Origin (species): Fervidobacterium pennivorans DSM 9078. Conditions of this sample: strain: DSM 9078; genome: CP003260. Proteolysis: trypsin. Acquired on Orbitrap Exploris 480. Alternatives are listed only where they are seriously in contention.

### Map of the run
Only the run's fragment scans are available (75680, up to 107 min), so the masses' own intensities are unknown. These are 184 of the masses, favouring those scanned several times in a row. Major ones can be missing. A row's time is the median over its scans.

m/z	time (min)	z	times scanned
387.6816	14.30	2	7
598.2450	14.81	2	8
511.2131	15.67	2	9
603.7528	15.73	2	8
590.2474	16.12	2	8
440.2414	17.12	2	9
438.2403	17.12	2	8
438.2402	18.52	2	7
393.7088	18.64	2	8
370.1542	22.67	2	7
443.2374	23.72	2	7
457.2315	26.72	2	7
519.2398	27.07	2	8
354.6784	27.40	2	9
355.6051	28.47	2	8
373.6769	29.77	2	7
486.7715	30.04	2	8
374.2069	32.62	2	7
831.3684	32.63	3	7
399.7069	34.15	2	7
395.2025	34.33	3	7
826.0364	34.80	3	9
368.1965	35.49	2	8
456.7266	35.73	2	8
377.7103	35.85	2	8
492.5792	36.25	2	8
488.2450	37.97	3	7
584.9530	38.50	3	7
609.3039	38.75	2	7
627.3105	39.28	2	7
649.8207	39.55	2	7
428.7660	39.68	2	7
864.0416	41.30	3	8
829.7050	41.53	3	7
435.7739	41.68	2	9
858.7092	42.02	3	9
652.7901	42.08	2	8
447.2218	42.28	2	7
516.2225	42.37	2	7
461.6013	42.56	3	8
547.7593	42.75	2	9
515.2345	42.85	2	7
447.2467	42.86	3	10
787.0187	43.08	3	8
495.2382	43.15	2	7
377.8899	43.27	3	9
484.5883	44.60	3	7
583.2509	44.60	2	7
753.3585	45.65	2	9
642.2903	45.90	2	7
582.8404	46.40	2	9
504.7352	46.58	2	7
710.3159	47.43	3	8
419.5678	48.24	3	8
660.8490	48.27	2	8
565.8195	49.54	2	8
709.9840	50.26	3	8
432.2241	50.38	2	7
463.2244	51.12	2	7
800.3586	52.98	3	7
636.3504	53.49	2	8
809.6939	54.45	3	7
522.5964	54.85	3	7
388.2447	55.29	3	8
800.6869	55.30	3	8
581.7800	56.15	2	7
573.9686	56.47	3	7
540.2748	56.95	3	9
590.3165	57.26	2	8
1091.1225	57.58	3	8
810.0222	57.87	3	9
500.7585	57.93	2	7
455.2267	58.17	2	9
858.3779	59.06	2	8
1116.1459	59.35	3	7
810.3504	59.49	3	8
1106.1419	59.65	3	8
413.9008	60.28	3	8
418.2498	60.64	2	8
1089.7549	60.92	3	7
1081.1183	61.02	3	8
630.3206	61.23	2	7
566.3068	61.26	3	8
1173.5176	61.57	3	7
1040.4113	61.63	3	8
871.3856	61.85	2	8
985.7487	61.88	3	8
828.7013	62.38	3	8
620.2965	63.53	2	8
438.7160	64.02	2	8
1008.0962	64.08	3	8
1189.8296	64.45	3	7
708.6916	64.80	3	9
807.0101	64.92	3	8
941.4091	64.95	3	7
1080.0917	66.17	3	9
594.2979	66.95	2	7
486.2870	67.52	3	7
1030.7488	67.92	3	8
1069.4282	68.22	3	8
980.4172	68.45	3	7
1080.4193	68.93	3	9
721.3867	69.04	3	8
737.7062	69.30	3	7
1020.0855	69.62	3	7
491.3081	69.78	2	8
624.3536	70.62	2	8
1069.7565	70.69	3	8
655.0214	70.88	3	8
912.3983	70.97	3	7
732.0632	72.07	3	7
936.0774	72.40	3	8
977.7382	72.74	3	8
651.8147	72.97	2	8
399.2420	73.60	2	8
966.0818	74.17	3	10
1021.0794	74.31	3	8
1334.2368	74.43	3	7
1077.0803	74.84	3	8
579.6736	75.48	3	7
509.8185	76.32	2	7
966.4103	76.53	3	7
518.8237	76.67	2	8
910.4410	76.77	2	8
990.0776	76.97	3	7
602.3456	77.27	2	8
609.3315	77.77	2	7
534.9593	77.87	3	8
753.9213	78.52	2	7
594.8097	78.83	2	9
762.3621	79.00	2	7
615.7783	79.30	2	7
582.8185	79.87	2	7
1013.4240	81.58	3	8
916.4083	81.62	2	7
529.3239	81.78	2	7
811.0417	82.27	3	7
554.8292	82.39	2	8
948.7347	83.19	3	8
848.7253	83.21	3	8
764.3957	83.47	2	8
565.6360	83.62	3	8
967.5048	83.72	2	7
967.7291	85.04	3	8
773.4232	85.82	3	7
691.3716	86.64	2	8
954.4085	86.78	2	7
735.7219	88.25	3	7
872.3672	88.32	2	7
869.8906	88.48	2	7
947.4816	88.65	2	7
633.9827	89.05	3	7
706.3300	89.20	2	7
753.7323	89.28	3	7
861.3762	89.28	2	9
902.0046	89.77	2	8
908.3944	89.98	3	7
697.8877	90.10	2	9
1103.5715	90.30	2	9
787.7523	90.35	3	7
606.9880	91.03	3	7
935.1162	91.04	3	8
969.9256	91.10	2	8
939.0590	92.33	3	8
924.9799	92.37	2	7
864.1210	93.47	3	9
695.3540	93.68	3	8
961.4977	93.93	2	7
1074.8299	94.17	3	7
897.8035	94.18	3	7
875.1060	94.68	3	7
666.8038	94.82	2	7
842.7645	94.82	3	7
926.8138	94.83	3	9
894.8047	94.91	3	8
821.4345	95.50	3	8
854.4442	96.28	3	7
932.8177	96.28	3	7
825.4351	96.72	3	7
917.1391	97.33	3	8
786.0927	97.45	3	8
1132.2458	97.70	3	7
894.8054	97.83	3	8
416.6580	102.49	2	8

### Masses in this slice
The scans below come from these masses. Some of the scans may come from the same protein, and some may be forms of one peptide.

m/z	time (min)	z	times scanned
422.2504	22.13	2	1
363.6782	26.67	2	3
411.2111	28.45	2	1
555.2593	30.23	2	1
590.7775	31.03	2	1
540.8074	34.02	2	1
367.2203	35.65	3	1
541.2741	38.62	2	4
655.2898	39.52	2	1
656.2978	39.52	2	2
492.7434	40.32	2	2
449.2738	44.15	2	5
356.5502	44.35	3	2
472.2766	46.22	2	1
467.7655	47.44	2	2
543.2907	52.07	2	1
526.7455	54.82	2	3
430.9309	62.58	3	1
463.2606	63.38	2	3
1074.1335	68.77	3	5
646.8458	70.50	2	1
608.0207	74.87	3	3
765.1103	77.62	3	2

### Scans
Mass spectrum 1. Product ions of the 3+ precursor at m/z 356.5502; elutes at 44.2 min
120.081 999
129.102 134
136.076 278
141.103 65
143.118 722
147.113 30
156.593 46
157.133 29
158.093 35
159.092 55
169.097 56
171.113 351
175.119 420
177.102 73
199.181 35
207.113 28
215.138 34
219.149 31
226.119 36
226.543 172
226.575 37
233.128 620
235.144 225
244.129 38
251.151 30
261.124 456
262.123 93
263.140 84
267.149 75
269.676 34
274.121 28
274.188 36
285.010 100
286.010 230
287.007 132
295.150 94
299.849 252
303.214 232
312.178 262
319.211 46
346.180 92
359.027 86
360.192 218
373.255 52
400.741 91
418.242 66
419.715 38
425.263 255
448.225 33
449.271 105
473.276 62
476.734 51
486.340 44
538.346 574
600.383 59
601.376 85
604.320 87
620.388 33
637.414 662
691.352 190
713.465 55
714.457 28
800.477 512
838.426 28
First choice: VAPYVLIHR 0.99
Peak identities: [(136.076, "immonium Y"), (141.103, "AP-CO internal"), (143.118, "a2"), (156.593, "y2++"), (158.093, "y1-NH3"), (169.097, "AP internal"), (171.113, "b2"), (175.119, "y1"), (233.128, "PY-CO internal"), (235.144, "YV-CO internal"), (251.151, "IH internal"), (261.124, "PY internal"), (263.140, "YV internal"), (269.676, "y4++"), (295.150, "y2-NH3"), (299.849, "y7+++"), (312.178, "y2"), (319.211, "y5++"), (360.192, "PYV internal"), (400.741, "y6++"), (425.263, "y3"), (449.271, "y7++"), (473.276, "PYVL internal"), (538.346, "y4"), (620.388, "y5-NH3"), (637.414, "y5"), (800.477, "y6")]

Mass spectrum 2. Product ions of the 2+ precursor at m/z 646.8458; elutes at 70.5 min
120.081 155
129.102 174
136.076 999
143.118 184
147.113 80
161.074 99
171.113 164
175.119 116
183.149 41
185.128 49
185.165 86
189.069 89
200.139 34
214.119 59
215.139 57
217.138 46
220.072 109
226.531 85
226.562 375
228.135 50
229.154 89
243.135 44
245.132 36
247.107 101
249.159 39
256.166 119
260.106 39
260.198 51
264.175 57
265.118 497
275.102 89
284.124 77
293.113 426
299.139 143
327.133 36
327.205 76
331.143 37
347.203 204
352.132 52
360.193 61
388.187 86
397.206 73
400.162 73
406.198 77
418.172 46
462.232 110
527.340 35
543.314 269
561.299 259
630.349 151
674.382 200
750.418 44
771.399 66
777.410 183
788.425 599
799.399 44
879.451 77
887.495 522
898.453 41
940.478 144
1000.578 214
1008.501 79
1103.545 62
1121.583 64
First choice: EYIVNIVDATR 0.99
Peak identities: [(136.076, "immonium Y"), (175.119, "y1"), (200.139, "NI-CO internal"), (214.119, "VN internal"), (228.135, "NI internal"), (265.118, "a2"), (275.102, "b2-H2O"), (293.113, "b2"), (327.205, "IVN internal"), (347.203, "y3"), (388.187, "b3-H2O"), (406.198, "b3"), (462.232, "y4"), (561.299, "y5"), (674.382, "y6"), (771.399, "y7-NH3"), (788.425, "y7"), (887.495, "y8"), (1000.578, "y9")]
Likely also present: GMYYFSPGELK, charge 2, m/z 646.30; its peaks: y1 147.113, b2 189.069, y2 260.198, b3 352.132, y5 543.314, y6 630.349, y7 777.410, y8 940.478, y9 1103.545

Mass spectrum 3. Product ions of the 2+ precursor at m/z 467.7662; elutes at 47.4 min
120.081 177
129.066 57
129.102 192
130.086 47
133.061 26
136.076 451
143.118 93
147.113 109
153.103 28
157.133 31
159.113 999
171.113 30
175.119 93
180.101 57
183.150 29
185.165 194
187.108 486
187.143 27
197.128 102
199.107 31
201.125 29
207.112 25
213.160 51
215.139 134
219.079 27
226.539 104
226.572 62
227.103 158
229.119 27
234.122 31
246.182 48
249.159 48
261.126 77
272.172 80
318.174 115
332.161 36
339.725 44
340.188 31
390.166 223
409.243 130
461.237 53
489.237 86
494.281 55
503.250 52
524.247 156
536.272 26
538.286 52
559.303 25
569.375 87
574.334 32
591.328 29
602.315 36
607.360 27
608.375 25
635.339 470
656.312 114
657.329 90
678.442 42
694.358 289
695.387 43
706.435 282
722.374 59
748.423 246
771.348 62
First choice: SVLPEYVK 0.99
Peak identities: [(129.102, "y1-H2O"), (130.086, "y1-NH3"), (136.076, "immonium Y"), (147.113, "y1"), (159.113, "a2"), (185.165, "VL-CO internal"), (187.108, "b2"), (199.107, "PE-CO internal"), (213.160, "VL internal"), (227.103, "PE internal"), (246.182, "y2"), (318.174, "y5++"), (340.188, "LPE internal"), (390.166, "PEY internal"), (409.243, "y3"), (489.237, "PEYV internal"), (503.250, "LPEY internal"), (538.286, "y4"), (635.339, "y5"), (748.423, "y6")]

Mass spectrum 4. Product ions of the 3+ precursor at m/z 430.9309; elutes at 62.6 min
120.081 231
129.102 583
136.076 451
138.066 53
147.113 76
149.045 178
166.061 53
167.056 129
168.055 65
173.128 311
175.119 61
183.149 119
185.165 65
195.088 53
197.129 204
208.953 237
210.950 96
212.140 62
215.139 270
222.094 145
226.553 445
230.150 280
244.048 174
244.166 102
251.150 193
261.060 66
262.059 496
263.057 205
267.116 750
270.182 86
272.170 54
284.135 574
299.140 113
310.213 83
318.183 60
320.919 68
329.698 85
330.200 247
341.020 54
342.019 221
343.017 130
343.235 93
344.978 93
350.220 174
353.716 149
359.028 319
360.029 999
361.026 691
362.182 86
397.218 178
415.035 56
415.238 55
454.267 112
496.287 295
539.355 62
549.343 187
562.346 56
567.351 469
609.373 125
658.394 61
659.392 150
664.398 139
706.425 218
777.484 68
First choice: ELTKIPLVLHGA 0.90
Peak identities: [(215.139, "a2"), (284.135, "y3"), (310.213, "PLV internal"), (343.235, "LTK internal"), (350.220, "y10+++"), (353.716, "y7++"), (397.218, "y4"), (454.267, "b4-H2O"), (496.287, "y5"), (567.351, "b5-H2O"), (609.373, "y6"), (664.398, "b6-H2O"), (706.425, "y7"), (777.484, "b7-H2O")]

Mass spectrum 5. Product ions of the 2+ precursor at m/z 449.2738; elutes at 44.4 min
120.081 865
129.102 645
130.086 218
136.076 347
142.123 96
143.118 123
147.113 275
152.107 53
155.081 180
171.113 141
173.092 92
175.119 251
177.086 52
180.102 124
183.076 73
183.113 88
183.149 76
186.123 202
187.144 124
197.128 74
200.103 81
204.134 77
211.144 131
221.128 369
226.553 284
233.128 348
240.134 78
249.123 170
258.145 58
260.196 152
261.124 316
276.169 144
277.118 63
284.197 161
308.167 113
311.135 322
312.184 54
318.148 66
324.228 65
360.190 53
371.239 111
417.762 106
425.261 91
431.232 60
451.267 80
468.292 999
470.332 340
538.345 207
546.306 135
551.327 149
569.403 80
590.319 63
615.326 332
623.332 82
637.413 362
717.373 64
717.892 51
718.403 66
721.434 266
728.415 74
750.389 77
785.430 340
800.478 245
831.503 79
Against scan 1, the neutral mass is about 170.10 Da lighter. Shared peaks include that scan's y1, y3, y4, y5 and y6.
First choice: PYVLIHR 0.90
Peak identities: [(136.076, "immonium Y"), (175.119, "y1"), (233.128, "a2"), (261.124, "b2"), (360.190, "b3"), (425.261, "y3"), (538.345, "y4"), (637.413, "y5"), (800.478, "y6")]

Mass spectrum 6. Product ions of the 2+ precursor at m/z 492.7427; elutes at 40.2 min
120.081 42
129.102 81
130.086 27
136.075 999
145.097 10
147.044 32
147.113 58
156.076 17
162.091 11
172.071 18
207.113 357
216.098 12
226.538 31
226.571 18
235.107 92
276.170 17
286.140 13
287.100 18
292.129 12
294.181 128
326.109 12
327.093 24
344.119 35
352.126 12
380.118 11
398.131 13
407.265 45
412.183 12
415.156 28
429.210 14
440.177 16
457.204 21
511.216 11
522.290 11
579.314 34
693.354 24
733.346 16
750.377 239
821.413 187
First choice: YAGNGDIFK 0.99
Peak identities: [(120.081, "immonium F"), (129.102, "y1-H2O"), (130.086, "y1-NH3"), (136.075, "immonium Y"), (147.113, "y1"), (172.071, "GN internal"), (207.113, "a2"), (235.107, "b2"), (276.170, "y2-H2O"), (286.140, "GDI internal"), (287.100, "NGD internal"), (292.129, "b3"), (294.181, "y2"), (344.119, "GNGD internal"), (407.265, "y3"), (522.290, "y4"), (579.314, "y5"), (693.354, "y6"), (733.346, "y7-NH3"), (750.377, "y7"), (821.413, "y8")]

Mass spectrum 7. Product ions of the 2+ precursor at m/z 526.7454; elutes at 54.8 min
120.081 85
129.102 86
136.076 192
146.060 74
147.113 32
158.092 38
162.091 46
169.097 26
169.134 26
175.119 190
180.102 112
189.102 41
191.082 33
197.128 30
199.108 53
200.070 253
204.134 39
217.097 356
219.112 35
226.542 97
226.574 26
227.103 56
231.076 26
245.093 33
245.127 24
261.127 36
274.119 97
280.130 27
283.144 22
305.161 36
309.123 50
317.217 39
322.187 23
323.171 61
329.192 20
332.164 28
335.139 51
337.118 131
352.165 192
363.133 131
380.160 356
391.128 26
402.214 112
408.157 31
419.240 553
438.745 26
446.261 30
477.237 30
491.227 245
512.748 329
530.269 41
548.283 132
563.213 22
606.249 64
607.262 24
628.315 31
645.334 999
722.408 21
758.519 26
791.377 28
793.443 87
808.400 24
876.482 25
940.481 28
First choice: unassigned
Part of the spectrum fits: IM(ox)AYIEIGK, charge 2, m/z 527.29; its peaks: y1 147.113, y2 204.134, b2 261.127, y3 317.217, b3 332.164, y4 446.261, y6 722.408, y7 793.443, y8 940.481

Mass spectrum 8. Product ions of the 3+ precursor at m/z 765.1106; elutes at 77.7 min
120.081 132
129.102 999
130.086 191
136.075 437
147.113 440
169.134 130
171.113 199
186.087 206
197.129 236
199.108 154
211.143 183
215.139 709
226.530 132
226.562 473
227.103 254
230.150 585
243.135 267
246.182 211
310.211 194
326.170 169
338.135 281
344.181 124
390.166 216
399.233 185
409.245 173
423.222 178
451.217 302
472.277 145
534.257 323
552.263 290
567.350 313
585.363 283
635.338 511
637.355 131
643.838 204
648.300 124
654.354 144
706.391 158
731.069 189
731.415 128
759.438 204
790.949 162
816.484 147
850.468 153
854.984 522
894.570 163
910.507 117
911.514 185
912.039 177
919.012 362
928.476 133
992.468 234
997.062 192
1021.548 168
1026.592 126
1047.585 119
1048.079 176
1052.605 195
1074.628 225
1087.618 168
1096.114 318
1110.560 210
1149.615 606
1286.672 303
Relative to scan 3, the neutral mass is about 1358.79 Da heavier. The peaks in common include that scan's y1, y2, y3 and y5.
First choice: ELTKIPLVLHGASSVLPEYVK 0.99
Peak identities: [(129.102, "y1-H2O"), (130.086, "y1-NH3"), (136.075, "immonium Y"), (147.113, "y1"), (215.139, "a2"), (243.135, "b2"), (246.182, "y2"), (310.211, "PLV internal"), (326.170, "b3-H2O"), (344.181, "b3"), (390.166, "PEY internal"), (409.245, "y3"), (472.277, "b4"), (567.350, "b5-H2O"), (585.363, "b5"), (635.338, "y5"), (643.838, "y12++"), (759.438, "precursor-NH3+++"), (854.984, "y16++"), (894.570, "b8"), (911.514, "y17++"), (1021.548, "y9"), (1149.615, "y11"), (1286.672, "y12")]

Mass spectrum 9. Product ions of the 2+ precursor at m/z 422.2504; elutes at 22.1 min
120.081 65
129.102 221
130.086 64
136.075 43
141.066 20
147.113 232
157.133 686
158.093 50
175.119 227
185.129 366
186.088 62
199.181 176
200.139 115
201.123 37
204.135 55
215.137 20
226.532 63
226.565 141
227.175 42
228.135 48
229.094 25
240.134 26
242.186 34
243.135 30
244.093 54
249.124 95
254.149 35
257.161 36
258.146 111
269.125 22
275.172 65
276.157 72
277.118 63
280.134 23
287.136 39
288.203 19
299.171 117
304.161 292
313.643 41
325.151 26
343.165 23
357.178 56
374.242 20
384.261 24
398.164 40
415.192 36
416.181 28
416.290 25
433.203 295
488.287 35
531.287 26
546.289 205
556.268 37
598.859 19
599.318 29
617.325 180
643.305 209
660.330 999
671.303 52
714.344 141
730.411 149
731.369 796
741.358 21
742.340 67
First choice: ILENVQK 0.90
Peak identities: [(129.102, "y1-H2O"), (130.086, "y1-NH3"), (147.113, "y1"), (199.181, "a2"), (227.175, "b2"), (257.161, "y2-H2O"), (258.146, "y2-NH3"), (275.172, "y2"), (374.242, "y3"), (488.287, "y4"), (599.318, "y5-H2O"), (617.325, "y5"), (730.411, "y6")]

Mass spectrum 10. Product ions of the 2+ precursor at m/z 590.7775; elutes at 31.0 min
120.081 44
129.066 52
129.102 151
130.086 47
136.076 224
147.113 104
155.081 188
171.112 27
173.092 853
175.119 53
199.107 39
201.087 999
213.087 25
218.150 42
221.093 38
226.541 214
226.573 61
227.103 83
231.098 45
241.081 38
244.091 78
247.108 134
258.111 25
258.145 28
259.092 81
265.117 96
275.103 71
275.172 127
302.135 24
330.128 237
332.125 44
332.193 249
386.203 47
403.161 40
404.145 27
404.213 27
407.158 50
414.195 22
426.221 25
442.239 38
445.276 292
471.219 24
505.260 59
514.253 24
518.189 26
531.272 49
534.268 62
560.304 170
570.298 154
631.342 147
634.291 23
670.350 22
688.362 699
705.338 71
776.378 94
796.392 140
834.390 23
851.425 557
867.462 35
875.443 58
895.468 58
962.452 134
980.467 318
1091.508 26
First choice: AEEYGADLGGAK 0.99
Peak identities: [(129.066, "GA internal"), (129.102, "y1-H2O"), (130.086, "y1-NH3"), (136.076, "immonium Y"), (147.113, "y1"), (171.112, "LG internal"), (173.092, "a2"), (201.087, "b2"), (218.150, "y2"), (221.093, "YG internal"), (231.098, "EE-CO internal"), (241.081, "EE-H2O internal"), (244.091, "GAD internal"), (258.145, "y3-NH3"), (259.092, "EE internal"), (275.172, "y3"), (302.135, "a3"), (330.128, "b3"), (332.193, "y4"), (407.158, "YGAD internal"), (426.221, "y9++"), (445.276, "y5"), (560.304, "y6"), (631.342, "y7"), (670.350, "y8-H2O"), (688.362, "y8"), (834.390, "y9-NH3"), (851.425, "y9"), (962.452, "y10-H2O"), (980.467, "y10"), (1091.508, "y11-H2O")]

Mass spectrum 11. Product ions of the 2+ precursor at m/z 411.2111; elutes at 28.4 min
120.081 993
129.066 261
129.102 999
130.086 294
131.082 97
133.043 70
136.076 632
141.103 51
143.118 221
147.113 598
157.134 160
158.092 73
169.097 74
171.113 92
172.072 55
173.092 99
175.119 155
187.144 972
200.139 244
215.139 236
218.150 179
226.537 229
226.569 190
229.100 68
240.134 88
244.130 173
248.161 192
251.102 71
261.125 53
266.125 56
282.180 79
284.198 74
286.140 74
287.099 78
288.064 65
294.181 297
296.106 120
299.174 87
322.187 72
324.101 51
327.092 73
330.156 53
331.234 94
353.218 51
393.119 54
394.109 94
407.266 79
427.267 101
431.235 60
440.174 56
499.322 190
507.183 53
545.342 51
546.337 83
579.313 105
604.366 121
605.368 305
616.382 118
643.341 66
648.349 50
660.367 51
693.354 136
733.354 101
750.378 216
Against scan 6, this peptide measures about 163.06 Da lighter. Shared peaks include that scan's y1, y2, y3, y5, y6 and y7. Moved by the same mass: scan 6's b3 to 129.066 (b2 here).
First choice: AGNGDIFK 0.99
Peak identities: [(120.081, "immonium F"), (129.066, "b2"), (129.102, "y1-H2O"), (130.086, "y1-NH3"), (147.113, "y1"), (286.140, "GDI internal"), (287.099, "NGD internal"), (294.181, "y2"), (407.266, "y3"), (579.313, "y5"), (693.354, "y6"), (733.354, "y7-NH3"), (750.378, "y7")]

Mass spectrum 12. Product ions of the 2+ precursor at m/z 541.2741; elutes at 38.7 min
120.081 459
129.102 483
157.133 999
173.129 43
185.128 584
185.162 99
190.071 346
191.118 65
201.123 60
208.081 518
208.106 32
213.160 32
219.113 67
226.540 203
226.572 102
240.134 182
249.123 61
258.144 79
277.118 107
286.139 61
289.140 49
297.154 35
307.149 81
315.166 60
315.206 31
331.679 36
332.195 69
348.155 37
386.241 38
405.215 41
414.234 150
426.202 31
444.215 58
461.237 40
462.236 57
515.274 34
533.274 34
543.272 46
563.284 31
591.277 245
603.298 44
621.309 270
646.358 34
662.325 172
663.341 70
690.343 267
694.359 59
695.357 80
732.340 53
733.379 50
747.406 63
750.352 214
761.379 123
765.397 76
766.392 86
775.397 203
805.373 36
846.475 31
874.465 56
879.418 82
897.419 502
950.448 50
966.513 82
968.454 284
First choice: unassigned

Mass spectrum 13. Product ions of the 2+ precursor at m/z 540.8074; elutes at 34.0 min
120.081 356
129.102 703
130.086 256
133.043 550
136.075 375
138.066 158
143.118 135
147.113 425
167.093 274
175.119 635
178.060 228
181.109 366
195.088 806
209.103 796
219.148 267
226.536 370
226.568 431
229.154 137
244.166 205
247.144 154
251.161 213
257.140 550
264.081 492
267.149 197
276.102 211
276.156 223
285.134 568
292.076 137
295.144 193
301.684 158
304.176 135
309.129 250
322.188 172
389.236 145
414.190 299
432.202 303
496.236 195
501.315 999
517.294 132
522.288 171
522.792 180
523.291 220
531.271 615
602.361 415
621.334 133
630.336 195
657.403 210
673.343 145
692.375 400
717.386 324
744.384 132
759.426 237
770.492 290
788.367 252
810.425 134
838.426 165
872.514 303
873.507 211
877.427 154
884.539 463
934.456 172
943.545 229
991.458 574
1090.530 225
First choice: HAILEGALEK 0.99
Peak identities: [(129.102, "y1-H2O"), (130.086, "y1-NH3"), (147.113, "y1"), (181.109, "a2"), (209.103, "b2"), (276.156, "y2"), (304.176, "b3-H2O"), (322.188, "b3"), (389.236, "y3"), (517.294, "y5"), (621.334, "b6"), (692.375, "b7"), (759.426, "y7"), (872.514, "y8"), (943.545, "y9")]

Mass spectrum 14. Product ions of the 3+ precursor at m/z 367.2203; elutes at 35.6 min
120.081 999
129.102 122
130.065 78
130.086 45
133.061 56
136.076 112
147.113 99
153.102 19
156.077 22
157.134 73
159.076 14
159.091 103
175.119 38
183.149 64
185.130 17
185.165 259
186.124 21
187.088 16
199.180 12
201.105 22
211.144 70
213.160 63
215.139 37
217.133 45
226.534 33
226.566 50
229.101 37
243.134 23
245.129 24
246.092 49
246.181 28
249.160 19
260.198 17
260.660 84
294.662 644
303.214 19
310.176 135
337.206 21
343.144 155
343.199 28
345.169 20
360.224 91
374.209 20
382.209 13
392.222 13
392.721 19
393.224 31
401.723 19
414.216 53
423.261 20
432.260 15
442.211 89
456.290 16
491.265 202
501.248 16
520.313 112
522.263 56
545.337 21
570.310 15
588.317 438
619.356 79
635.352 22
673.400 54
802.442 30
First choice: AILEGALEKR 0.85
Peak identities: [(157.134, "a2"), (175.119, "y1"), (185.130, "b2"), (303.214, "y2"), (337.206, "y6++"), (392.721, "y7-H2O++"), (401.723, "y7++"), (432.260, "y3"), (545.337, "y4"), (673.400, "y6"), (802.442, "y7")]

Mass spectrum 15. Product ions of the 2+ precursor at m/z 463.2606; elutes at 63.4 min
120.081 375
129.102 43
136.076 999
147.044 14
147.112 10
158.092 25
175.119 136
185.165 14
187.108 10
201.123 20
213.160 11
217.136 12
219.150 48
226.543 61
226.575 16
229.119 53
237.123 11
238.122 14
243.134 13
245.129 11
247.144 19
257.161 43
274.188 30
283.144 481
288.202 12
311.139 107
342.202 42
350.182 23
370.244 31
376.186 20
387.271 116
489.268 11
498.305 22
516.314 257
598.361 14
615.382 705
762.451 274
First choice: YFVELVR 0.99
Peak identities: [(120.081, "immonium F"), (136.076, "immonium Y"), (158.092, "y1-NH3"), (175.119, "y1"), (185.165, "LV-CO internal"), (201.123, "VE-CO internal"), (213.160, "LV internal"), (219.150, "FV-CO internal"), (229.119, "VE internal"), (243.134, "EL internal"), (247.144, "FV internal"), (257.161, "y2-NH3"), (274.188, "y2"), (283.144, "a2"), (311.139, "b2"), (342.202, "VEL internal"), (370.244, "y3-NH3"), (376.186, "FVE internal"), (387.271, "y3"), (489.268, "FVEL internal"), (498.305, "y4-H2O"), (516.314, "y4"), (598.361, "y5-NH3"), (615.382, "y5"), (762.451, "y6")]

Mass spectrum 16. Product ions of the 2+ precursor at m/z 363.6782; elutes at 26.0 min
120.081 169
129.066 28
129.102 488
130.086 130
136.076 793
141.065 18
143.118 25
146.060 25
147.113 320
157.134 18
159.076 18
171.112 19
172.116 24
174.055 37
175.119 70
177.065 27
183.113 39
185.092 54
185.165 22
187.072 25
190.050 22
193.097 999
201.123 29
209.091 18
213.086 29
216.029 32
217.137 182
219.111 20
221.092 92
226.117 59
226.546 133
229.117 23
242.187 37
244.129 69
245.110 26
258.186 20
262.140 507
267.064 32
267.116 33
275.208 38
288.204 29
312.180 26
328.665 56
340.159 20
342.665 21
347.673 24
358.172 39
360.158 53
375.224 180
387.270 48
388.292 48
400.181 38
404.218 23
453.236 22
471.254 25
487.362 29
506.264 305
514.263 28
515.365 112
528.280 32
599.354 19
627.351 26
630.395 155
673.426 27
First choice: unassigned

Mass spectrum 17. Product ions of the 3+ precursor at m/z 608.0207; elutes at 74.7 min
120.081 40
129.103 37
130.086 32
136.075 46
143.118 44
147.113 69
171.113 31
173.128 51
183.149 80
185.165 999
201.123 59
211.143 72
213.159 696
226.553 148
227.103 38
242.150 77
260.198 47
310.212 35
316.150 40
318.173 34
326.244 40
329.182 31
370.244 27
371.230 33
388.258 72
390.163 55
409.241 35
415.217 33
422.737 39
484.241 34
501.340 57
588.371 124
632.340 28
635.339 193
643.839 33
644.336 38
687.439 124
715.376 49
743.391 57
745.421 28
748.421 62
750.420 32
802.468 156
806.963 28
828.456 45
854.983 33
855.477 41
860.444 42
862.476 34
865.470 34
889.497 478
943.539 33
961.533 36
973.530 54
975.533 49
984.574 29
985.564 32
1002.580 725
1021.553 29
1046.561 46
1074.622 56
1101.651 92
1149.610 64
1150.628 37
Relative to scan 8, the neutral mass is about 471.27 Da lighter. Recurring here: scan 8's y1, y3, y5, y9, y11, y12++ and y16++.
First choice: IPLVLHGASSVLPEYVK 0.90
Peak identities: [(129.103, "y1-H2O"), (130.086, "y1-NH3"), (136.075, "immonium Y"), (147.113, "y1"), (183.149, "a2"), (211.143, "b2"), (318.173, "y5++"), (409.241, "y3"), (635.339, "y5"), (643.839, "y12++"), (644.336, "y12++ isotope"), (748.421, "y6"), (854.983, "y16++"), (855.477, "y16++ isotope"), (1021.553, "y9"), (1074.622, "b11"), (1149.610, "y11")]
Likely also present: IVLSDVSLQLK, charge 2, m/z 607.87; its peaks: b2 213.159, y2 260.198, b3 326.244, y4 501.340, y5 588.371, y6 687.439, y7 802.468, y8 889.497, y9 1002.580, y10 1101.651

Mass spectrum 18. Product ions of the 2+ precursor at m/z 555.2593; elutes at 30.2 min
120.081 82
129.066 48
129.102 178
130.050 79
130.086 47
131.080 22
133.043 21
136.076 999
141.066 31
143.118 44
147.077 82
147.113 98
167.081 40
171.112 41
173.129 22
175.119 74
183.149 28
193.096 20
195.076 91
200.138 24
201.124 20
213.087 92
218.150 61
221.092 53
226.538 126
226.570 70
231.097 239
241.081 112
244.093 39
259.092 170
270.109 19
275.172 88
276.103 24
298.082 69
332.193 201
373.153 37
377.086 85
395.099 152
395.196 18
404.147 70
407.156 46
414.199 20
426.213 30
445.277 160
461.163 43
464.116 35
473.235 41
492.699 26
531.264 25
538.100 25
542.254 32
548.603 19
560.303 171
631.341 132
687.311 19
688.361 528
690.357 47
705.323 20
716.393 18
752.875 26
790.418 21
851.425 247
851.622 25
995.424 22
Compared with scan 10, the neutral mass is about 71.04 Da lighter. The peaks in common include scan 10's y3, y4, y5, y6, y7, y8, y9 and y9++. Moved by the same mass: that scan's b3 to 259.092 (b2 here).
First choice: EEYGADLGGAK 0.99
Peak identities: [(129.066, "GA internal"), (129.102, "y1-H2O"), (130.086, "y1-NH3"), (136.076, "immonium Y"), (143.118, "LG-CO internal"), (147.113, "y1"), (171.112, "LG internal"), (193.096, "YG-CO internal"), (200.138, "y2-H2O"), (201.124, "y2-NH3"), (218.150, "y2"), (221.092, "YG internal"), (231.097, "a2"), (241.081, "b2-H2O"), (244.093, "GAD internal"), (259.092, "b2"), (275.172, "y3"), (332.193, "y4"), (404.147, "b3-H2O"), (407.156, "YGAD internal"), (426.213, "y9++"), (445.277, "y5"), (461.163, "b4-H2O"), (560.303, "y6"), (631.341, "y7"), (688.361, "y8"), (851.425, "y9")]

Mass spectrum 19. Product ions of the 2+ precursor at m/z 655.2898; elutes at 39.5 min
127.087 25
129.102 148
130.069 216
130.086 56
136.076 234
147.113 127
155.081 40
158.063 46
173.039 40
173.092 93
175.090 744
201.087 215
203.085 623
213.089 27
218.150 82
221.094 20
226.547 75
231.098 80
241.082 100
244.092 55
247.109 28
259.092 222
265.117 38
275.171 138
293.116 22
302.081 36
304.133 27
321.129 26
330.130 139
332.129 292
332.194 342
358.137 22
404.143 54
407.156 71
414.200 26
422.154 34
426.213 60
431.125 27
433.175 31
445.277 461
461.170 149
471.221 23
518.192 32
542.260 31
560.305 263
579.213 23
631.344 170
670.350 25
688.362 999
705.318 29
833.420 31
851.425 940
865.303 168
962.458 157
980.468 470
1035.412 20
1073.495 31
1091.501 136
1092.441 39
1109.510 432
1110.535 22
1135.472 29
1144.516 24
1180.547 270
Against scan 10, this peptide measures about 129.02 Da heavier. Recurring here: scan 10's y4, y5, y6, y7, y8, y9, y9++ and y10.
First choice: M(ox)AE(-h2o)EYGADLGGAK 0.80
Peak identities: [(129.102, "y1-H2O"), (130.086, "y1-NH3"), (136.076, "immonium Y"), (147.113, "y1"), (155.081, "b2-CH4SO"), (213.089, "E(-h2o)E-CO internal"), (218.150, "y2"), (221.094, "YG internal"), (241.082, "E(-h2o)E internal"), (244.092, "GAD internal"), (265.117, "EY-CO internal"), (275.171, "y3"), (293.116, "EY internal"), (332.194, "y4"), (404.143, "E(-h2o)EY internal"), (407.156, "YGAD internal"), (426.213, "y9++"), (445.277, "y5"), (461.170, "E(-h2o)EYG internal"), (560.305, "y6"), (631.344, "y7"), (670.350, "y8-H2O"), (688.362, "y8"), (833.420, "y9-H2O"), (851.425, "y9"), (865.303, "b8"), (962.458, "y10-H2O"), (980.468, "y10"), (1035.412, "b10"), (1073.495, "y11-H2O"), (1091.501, "y11")]

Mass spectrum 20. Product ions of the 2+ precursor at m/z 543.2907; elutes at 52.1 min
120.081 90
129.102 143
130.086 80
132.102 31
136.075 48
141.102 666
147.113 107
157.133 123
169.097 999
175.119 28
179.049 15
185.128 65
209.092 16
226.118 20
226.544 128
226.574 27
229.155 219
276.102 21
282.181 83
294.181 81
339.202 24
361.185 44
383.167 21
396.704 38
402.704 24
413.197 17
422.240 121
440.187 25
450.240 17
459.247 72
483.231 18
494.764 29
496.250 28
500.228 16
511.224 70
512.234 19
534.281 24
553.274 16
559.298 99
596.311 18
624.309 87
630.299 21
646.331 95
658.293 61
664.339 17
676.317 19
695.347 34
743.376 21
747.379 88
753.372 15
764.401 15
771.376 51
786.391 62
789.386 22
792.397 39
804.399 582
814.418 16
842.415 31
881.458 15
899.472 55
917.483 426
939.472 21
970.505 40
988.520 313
First choice: PAIGTSHGAFK 0.99
Peak identities: [(120.081, "immonium F"), (129.102, "y1-H2O"), (130.086, "y1-NH3"), (141.102, "a2"), (147.113, "y1"), (157.133, "AI-CO internal"), (169.097, "b2"), (185.128, "AI internal"), (282.181, "b3"), (294.181, "y2"), (339.202, "b4"), (361.185, "b8++"), (383.167, "GTSH internal"), (396.704, "b9++"), (402.704, "y8++"), (422.240, "y4"), (450.240, "y9-H2O++"), (459.247, "y9++"), (494.764, "y10++"), (534.281, "precursor-H2O++"), (559.298, "y5"), (646.331, "y6"), (664.339, "b7"), (747.379, "y7"), (764.401, "a9"), (786.391, "y8-H2O"), (792.397, "b9"), (804.399, "y8"), (899.472, "y9-H2O"), (917.483, "y9"), (939.472, "b10"), (970.505, "y10-H2O"), (988.520, "y10")]

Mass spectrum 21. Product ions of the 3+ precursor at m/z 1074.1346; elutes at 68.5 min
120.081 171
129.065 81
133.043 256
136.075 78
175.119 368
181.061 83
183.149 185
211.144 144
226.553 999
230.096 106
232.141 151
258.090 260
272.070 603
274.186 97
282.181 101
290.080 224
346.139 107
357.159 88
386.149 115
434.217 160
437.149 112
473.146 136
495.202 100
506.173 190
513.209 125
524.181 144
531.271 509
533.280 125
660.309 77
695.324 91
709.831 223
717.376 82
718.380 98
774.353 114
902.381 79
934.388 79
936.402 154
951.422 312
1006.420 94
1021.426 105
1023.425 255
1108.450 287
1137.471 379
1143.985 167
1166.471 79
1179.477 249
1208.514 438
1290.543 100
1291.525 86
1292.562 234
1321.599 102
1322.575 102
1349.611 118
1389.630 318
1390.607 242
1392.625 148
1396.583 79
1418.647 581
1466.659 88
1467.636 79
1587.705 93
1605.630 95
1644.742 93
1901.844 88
First choice: no confident match

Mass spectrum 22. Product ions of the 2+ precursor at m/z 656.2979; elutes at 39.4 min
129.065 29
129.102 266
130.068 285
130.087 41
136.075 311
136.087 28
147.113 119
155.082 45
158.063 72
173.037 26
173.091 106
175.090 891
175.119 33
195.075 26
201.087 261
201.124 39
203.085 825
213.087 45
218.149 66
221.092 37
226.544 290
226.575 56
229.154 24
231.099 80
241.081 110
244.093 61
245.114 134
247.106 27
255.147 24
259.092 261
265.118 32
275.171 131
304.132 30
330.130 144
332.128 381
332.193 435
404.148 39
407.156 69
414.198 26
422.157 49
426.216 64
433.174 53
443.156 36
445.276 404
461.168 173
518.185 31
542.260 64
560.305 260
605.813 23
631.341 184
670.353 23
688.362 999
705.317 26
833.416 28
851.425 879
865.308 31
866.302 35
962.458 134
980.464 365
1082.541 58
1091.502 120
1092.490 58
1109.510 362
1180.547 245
Compared with scan 10, this peptide measures about 131.04 Da heavier. The peaks in common include scan 10's y4, y5, y6, y7, y8, y9, y9++ and y10. Moved by the same mass: that scan's b2 to 332.128 (b3 here), b3 to 461.168 (b4 here).
First choice: MAEEYGADLGGAK 0.99
Peak identities: [(129.065, "GA internal"), (129.102, "y1-H2O"), (130.087, "y1-NH3"), (136.075, "immonium Y"), (147.113, "y1"), (173.091, "AE-CO internal"), (175.090, "a2"), (201.087, "AE internal"), (201.124, "y2-NH3"), (203.085, "b2"), (218.149, "y2"), (221.092, "YG internal"), (231.099, "EE-CO internal"), (241.081, "EE-H2O internal"), (244.093, "GAD internal"), (259.092, "EE internal"), (275.171, "y3"), (304.132, "a3"), (330.130, "AEE internal"), (332.128, "b3"), (332.193, "y4"), (404.148, "EEY-H2O internal"), (407.156, "YGAD internal"), (422.157, "EEY internal"), (426.216, "y9++"), (433.174, "a4"), (443.156, "b4-H2O"), (445.276, "y5"), (461.168, "b4"), (560.305, "y6"), (631.341, "y7"), (670.353, "y8-H2O"), (688.362, "y8"), (833.416, "y9-H2O"), (851.425, "y9"), (962.458, "y10-H2O"), (980.464, "y10"), (1091.502, "y11-H2O"), (1092.490, "y11-NH3"), (1109.510, "y11"), (1180.547, "y12")]

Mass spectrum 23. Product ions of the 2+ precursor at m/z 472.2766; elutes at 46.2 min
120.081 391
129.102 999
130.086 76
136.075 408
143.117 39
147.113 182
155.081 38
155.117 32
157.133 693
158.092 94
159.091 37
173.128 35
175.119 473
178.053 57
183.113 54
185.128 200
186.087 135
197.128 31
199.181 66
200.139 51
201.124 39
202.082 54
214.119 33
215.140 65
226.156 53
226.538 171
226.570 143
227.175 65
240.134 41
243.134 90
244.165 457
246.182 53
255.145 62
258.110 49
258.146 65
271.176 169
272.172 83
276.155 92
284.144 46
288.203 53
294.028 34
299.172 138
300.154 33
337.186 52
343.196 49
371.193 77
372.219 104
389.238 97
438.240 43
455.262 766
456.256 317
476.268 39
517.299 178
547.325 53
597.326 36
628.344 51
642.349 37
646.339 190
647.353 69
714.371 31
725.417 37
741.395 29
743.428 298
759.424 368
Compared with scan 13, the neutral mass is about 137.06 Da lighter. Shared peaks include that scan's y1, y2, y3, y5 and y7. Shifted by that mass: that scan's b3 to 185.128 (b2 here).
First choice: AILEGALEK 0.95
Peak identities: [(129.102, "y1-H2O"), (130.086, "y1-NH3"), (147.113, "y1"), (157.133, "a2"), (185.128, "b2"), (258.110, "EGA internal"), (258.146, "y2-H2O"), (276.155, "y2"), (300.154, "LEG internal"), (371.193, "LEGA internal"), (389.238, "y3"), (517.299, "y5"), (646.339, "y6"), (759.424, "y7")]

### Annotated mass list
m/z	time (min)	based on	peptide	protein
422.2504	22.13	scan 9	ILENVQK	MoxR-like ATPase (H9UC92)
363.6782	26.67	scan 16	unknown	-
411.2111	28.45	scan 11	AGNGDIFK	Fructose-1,6-bisphosphate aldolase, class II (H9UAT4)
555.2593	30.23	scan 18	EEYGADLGGAK	Fructose-1,6-bisphosphate aldolase, class II (H9UAT4)
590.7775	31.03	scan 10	AEEYGADLGGAK	Fructose-1,6-bisphosphate aldolase, class II (H9UAT4)
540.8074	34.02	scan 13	HAILEGALEK	Fructose-1,6-bisphosphate aldolase, class II (H9UAT4)
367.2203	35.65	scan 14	AILEGALEKR	Fructose-1,6-bisphosphate aldolase, class II (H9UAT4)
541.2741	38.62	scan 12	unknown	-
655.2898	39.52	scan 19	M(ox)AE(-h2o)EYGADLGGAK (uncertain)	Fructose-1,6-bisphosphate aldolase, class II (H9UAT4), if the peptide is right
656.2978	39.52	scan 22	MAEEYGADLGGAK	Fructose-1,6-bisphosphate aldolase, class II (H9UAT4)
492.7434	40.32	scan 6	YAGNGDIFK	Fructose-1,6-bisphosphate aldolase, class II (H9UAT4)
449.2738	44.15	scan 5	PYVLIHR	MoxR-like ATPase (H9UC92)
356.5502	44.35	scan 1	VAPYVLIHR	MoxR-like ATPase (H9UC92)
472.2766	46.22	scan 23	AILEGALEK	Fructose-1,6-bisphosphate aldolase, class II (H9UAT4)
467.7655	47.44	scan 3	SVLPEYVK	Fructose-1,6-bisphosphate aldolase, class II (H9UAT4)
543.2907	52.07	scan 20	PAIGTSHGAFK	Fructose-1,6-bisphosphate aldolase, class II (H9UAT4)
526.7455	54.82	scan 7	unknown	-
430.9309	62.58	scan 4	ELTKIPLVLHGA	Fructose-1,6-bisphosphate aldolase, class II (H9UAT4)
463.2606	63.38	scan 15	YFVELVR	Fructose-1,6-bisphosphate aldolase, class II (H9UAT4)
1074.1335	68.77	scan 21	unknown	-
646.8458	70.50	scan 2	EYIVNIVDATR	MoxR-like ATPase (H9UC92)
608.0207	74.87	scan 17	IPLVLHGASSVLPEYVK	Fructose-1,6-bisphosphate aldolase, class II (H9UAT4)
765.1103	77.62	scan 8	ELTKIPLVLHGASSVLPEYVK	Fructose-1,6-bisphosphate aldolase, class II (H9UAT4)

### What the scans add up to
- Scans 1, 2, 5 and 9: 4 peptides of MoxR-like ATPase (Ferpe_1027, H9UC92). These scans cover residues 10-16, 222-232 and 273-281 of its 312 residues.
- Scans 3, 4, 6, 8, 10, 11, 13, 14, 15, 17, 18, 20, 22 and 23: 14 peptides of Fructose-1,6-bisphosphate aldolase, class II (Ferpe_0489, H9UAT4). These scans cover residues 31-41, 55-63, 67-73, 178-188 and 205-238 of its 311 residues. Scan 19 may belong here too.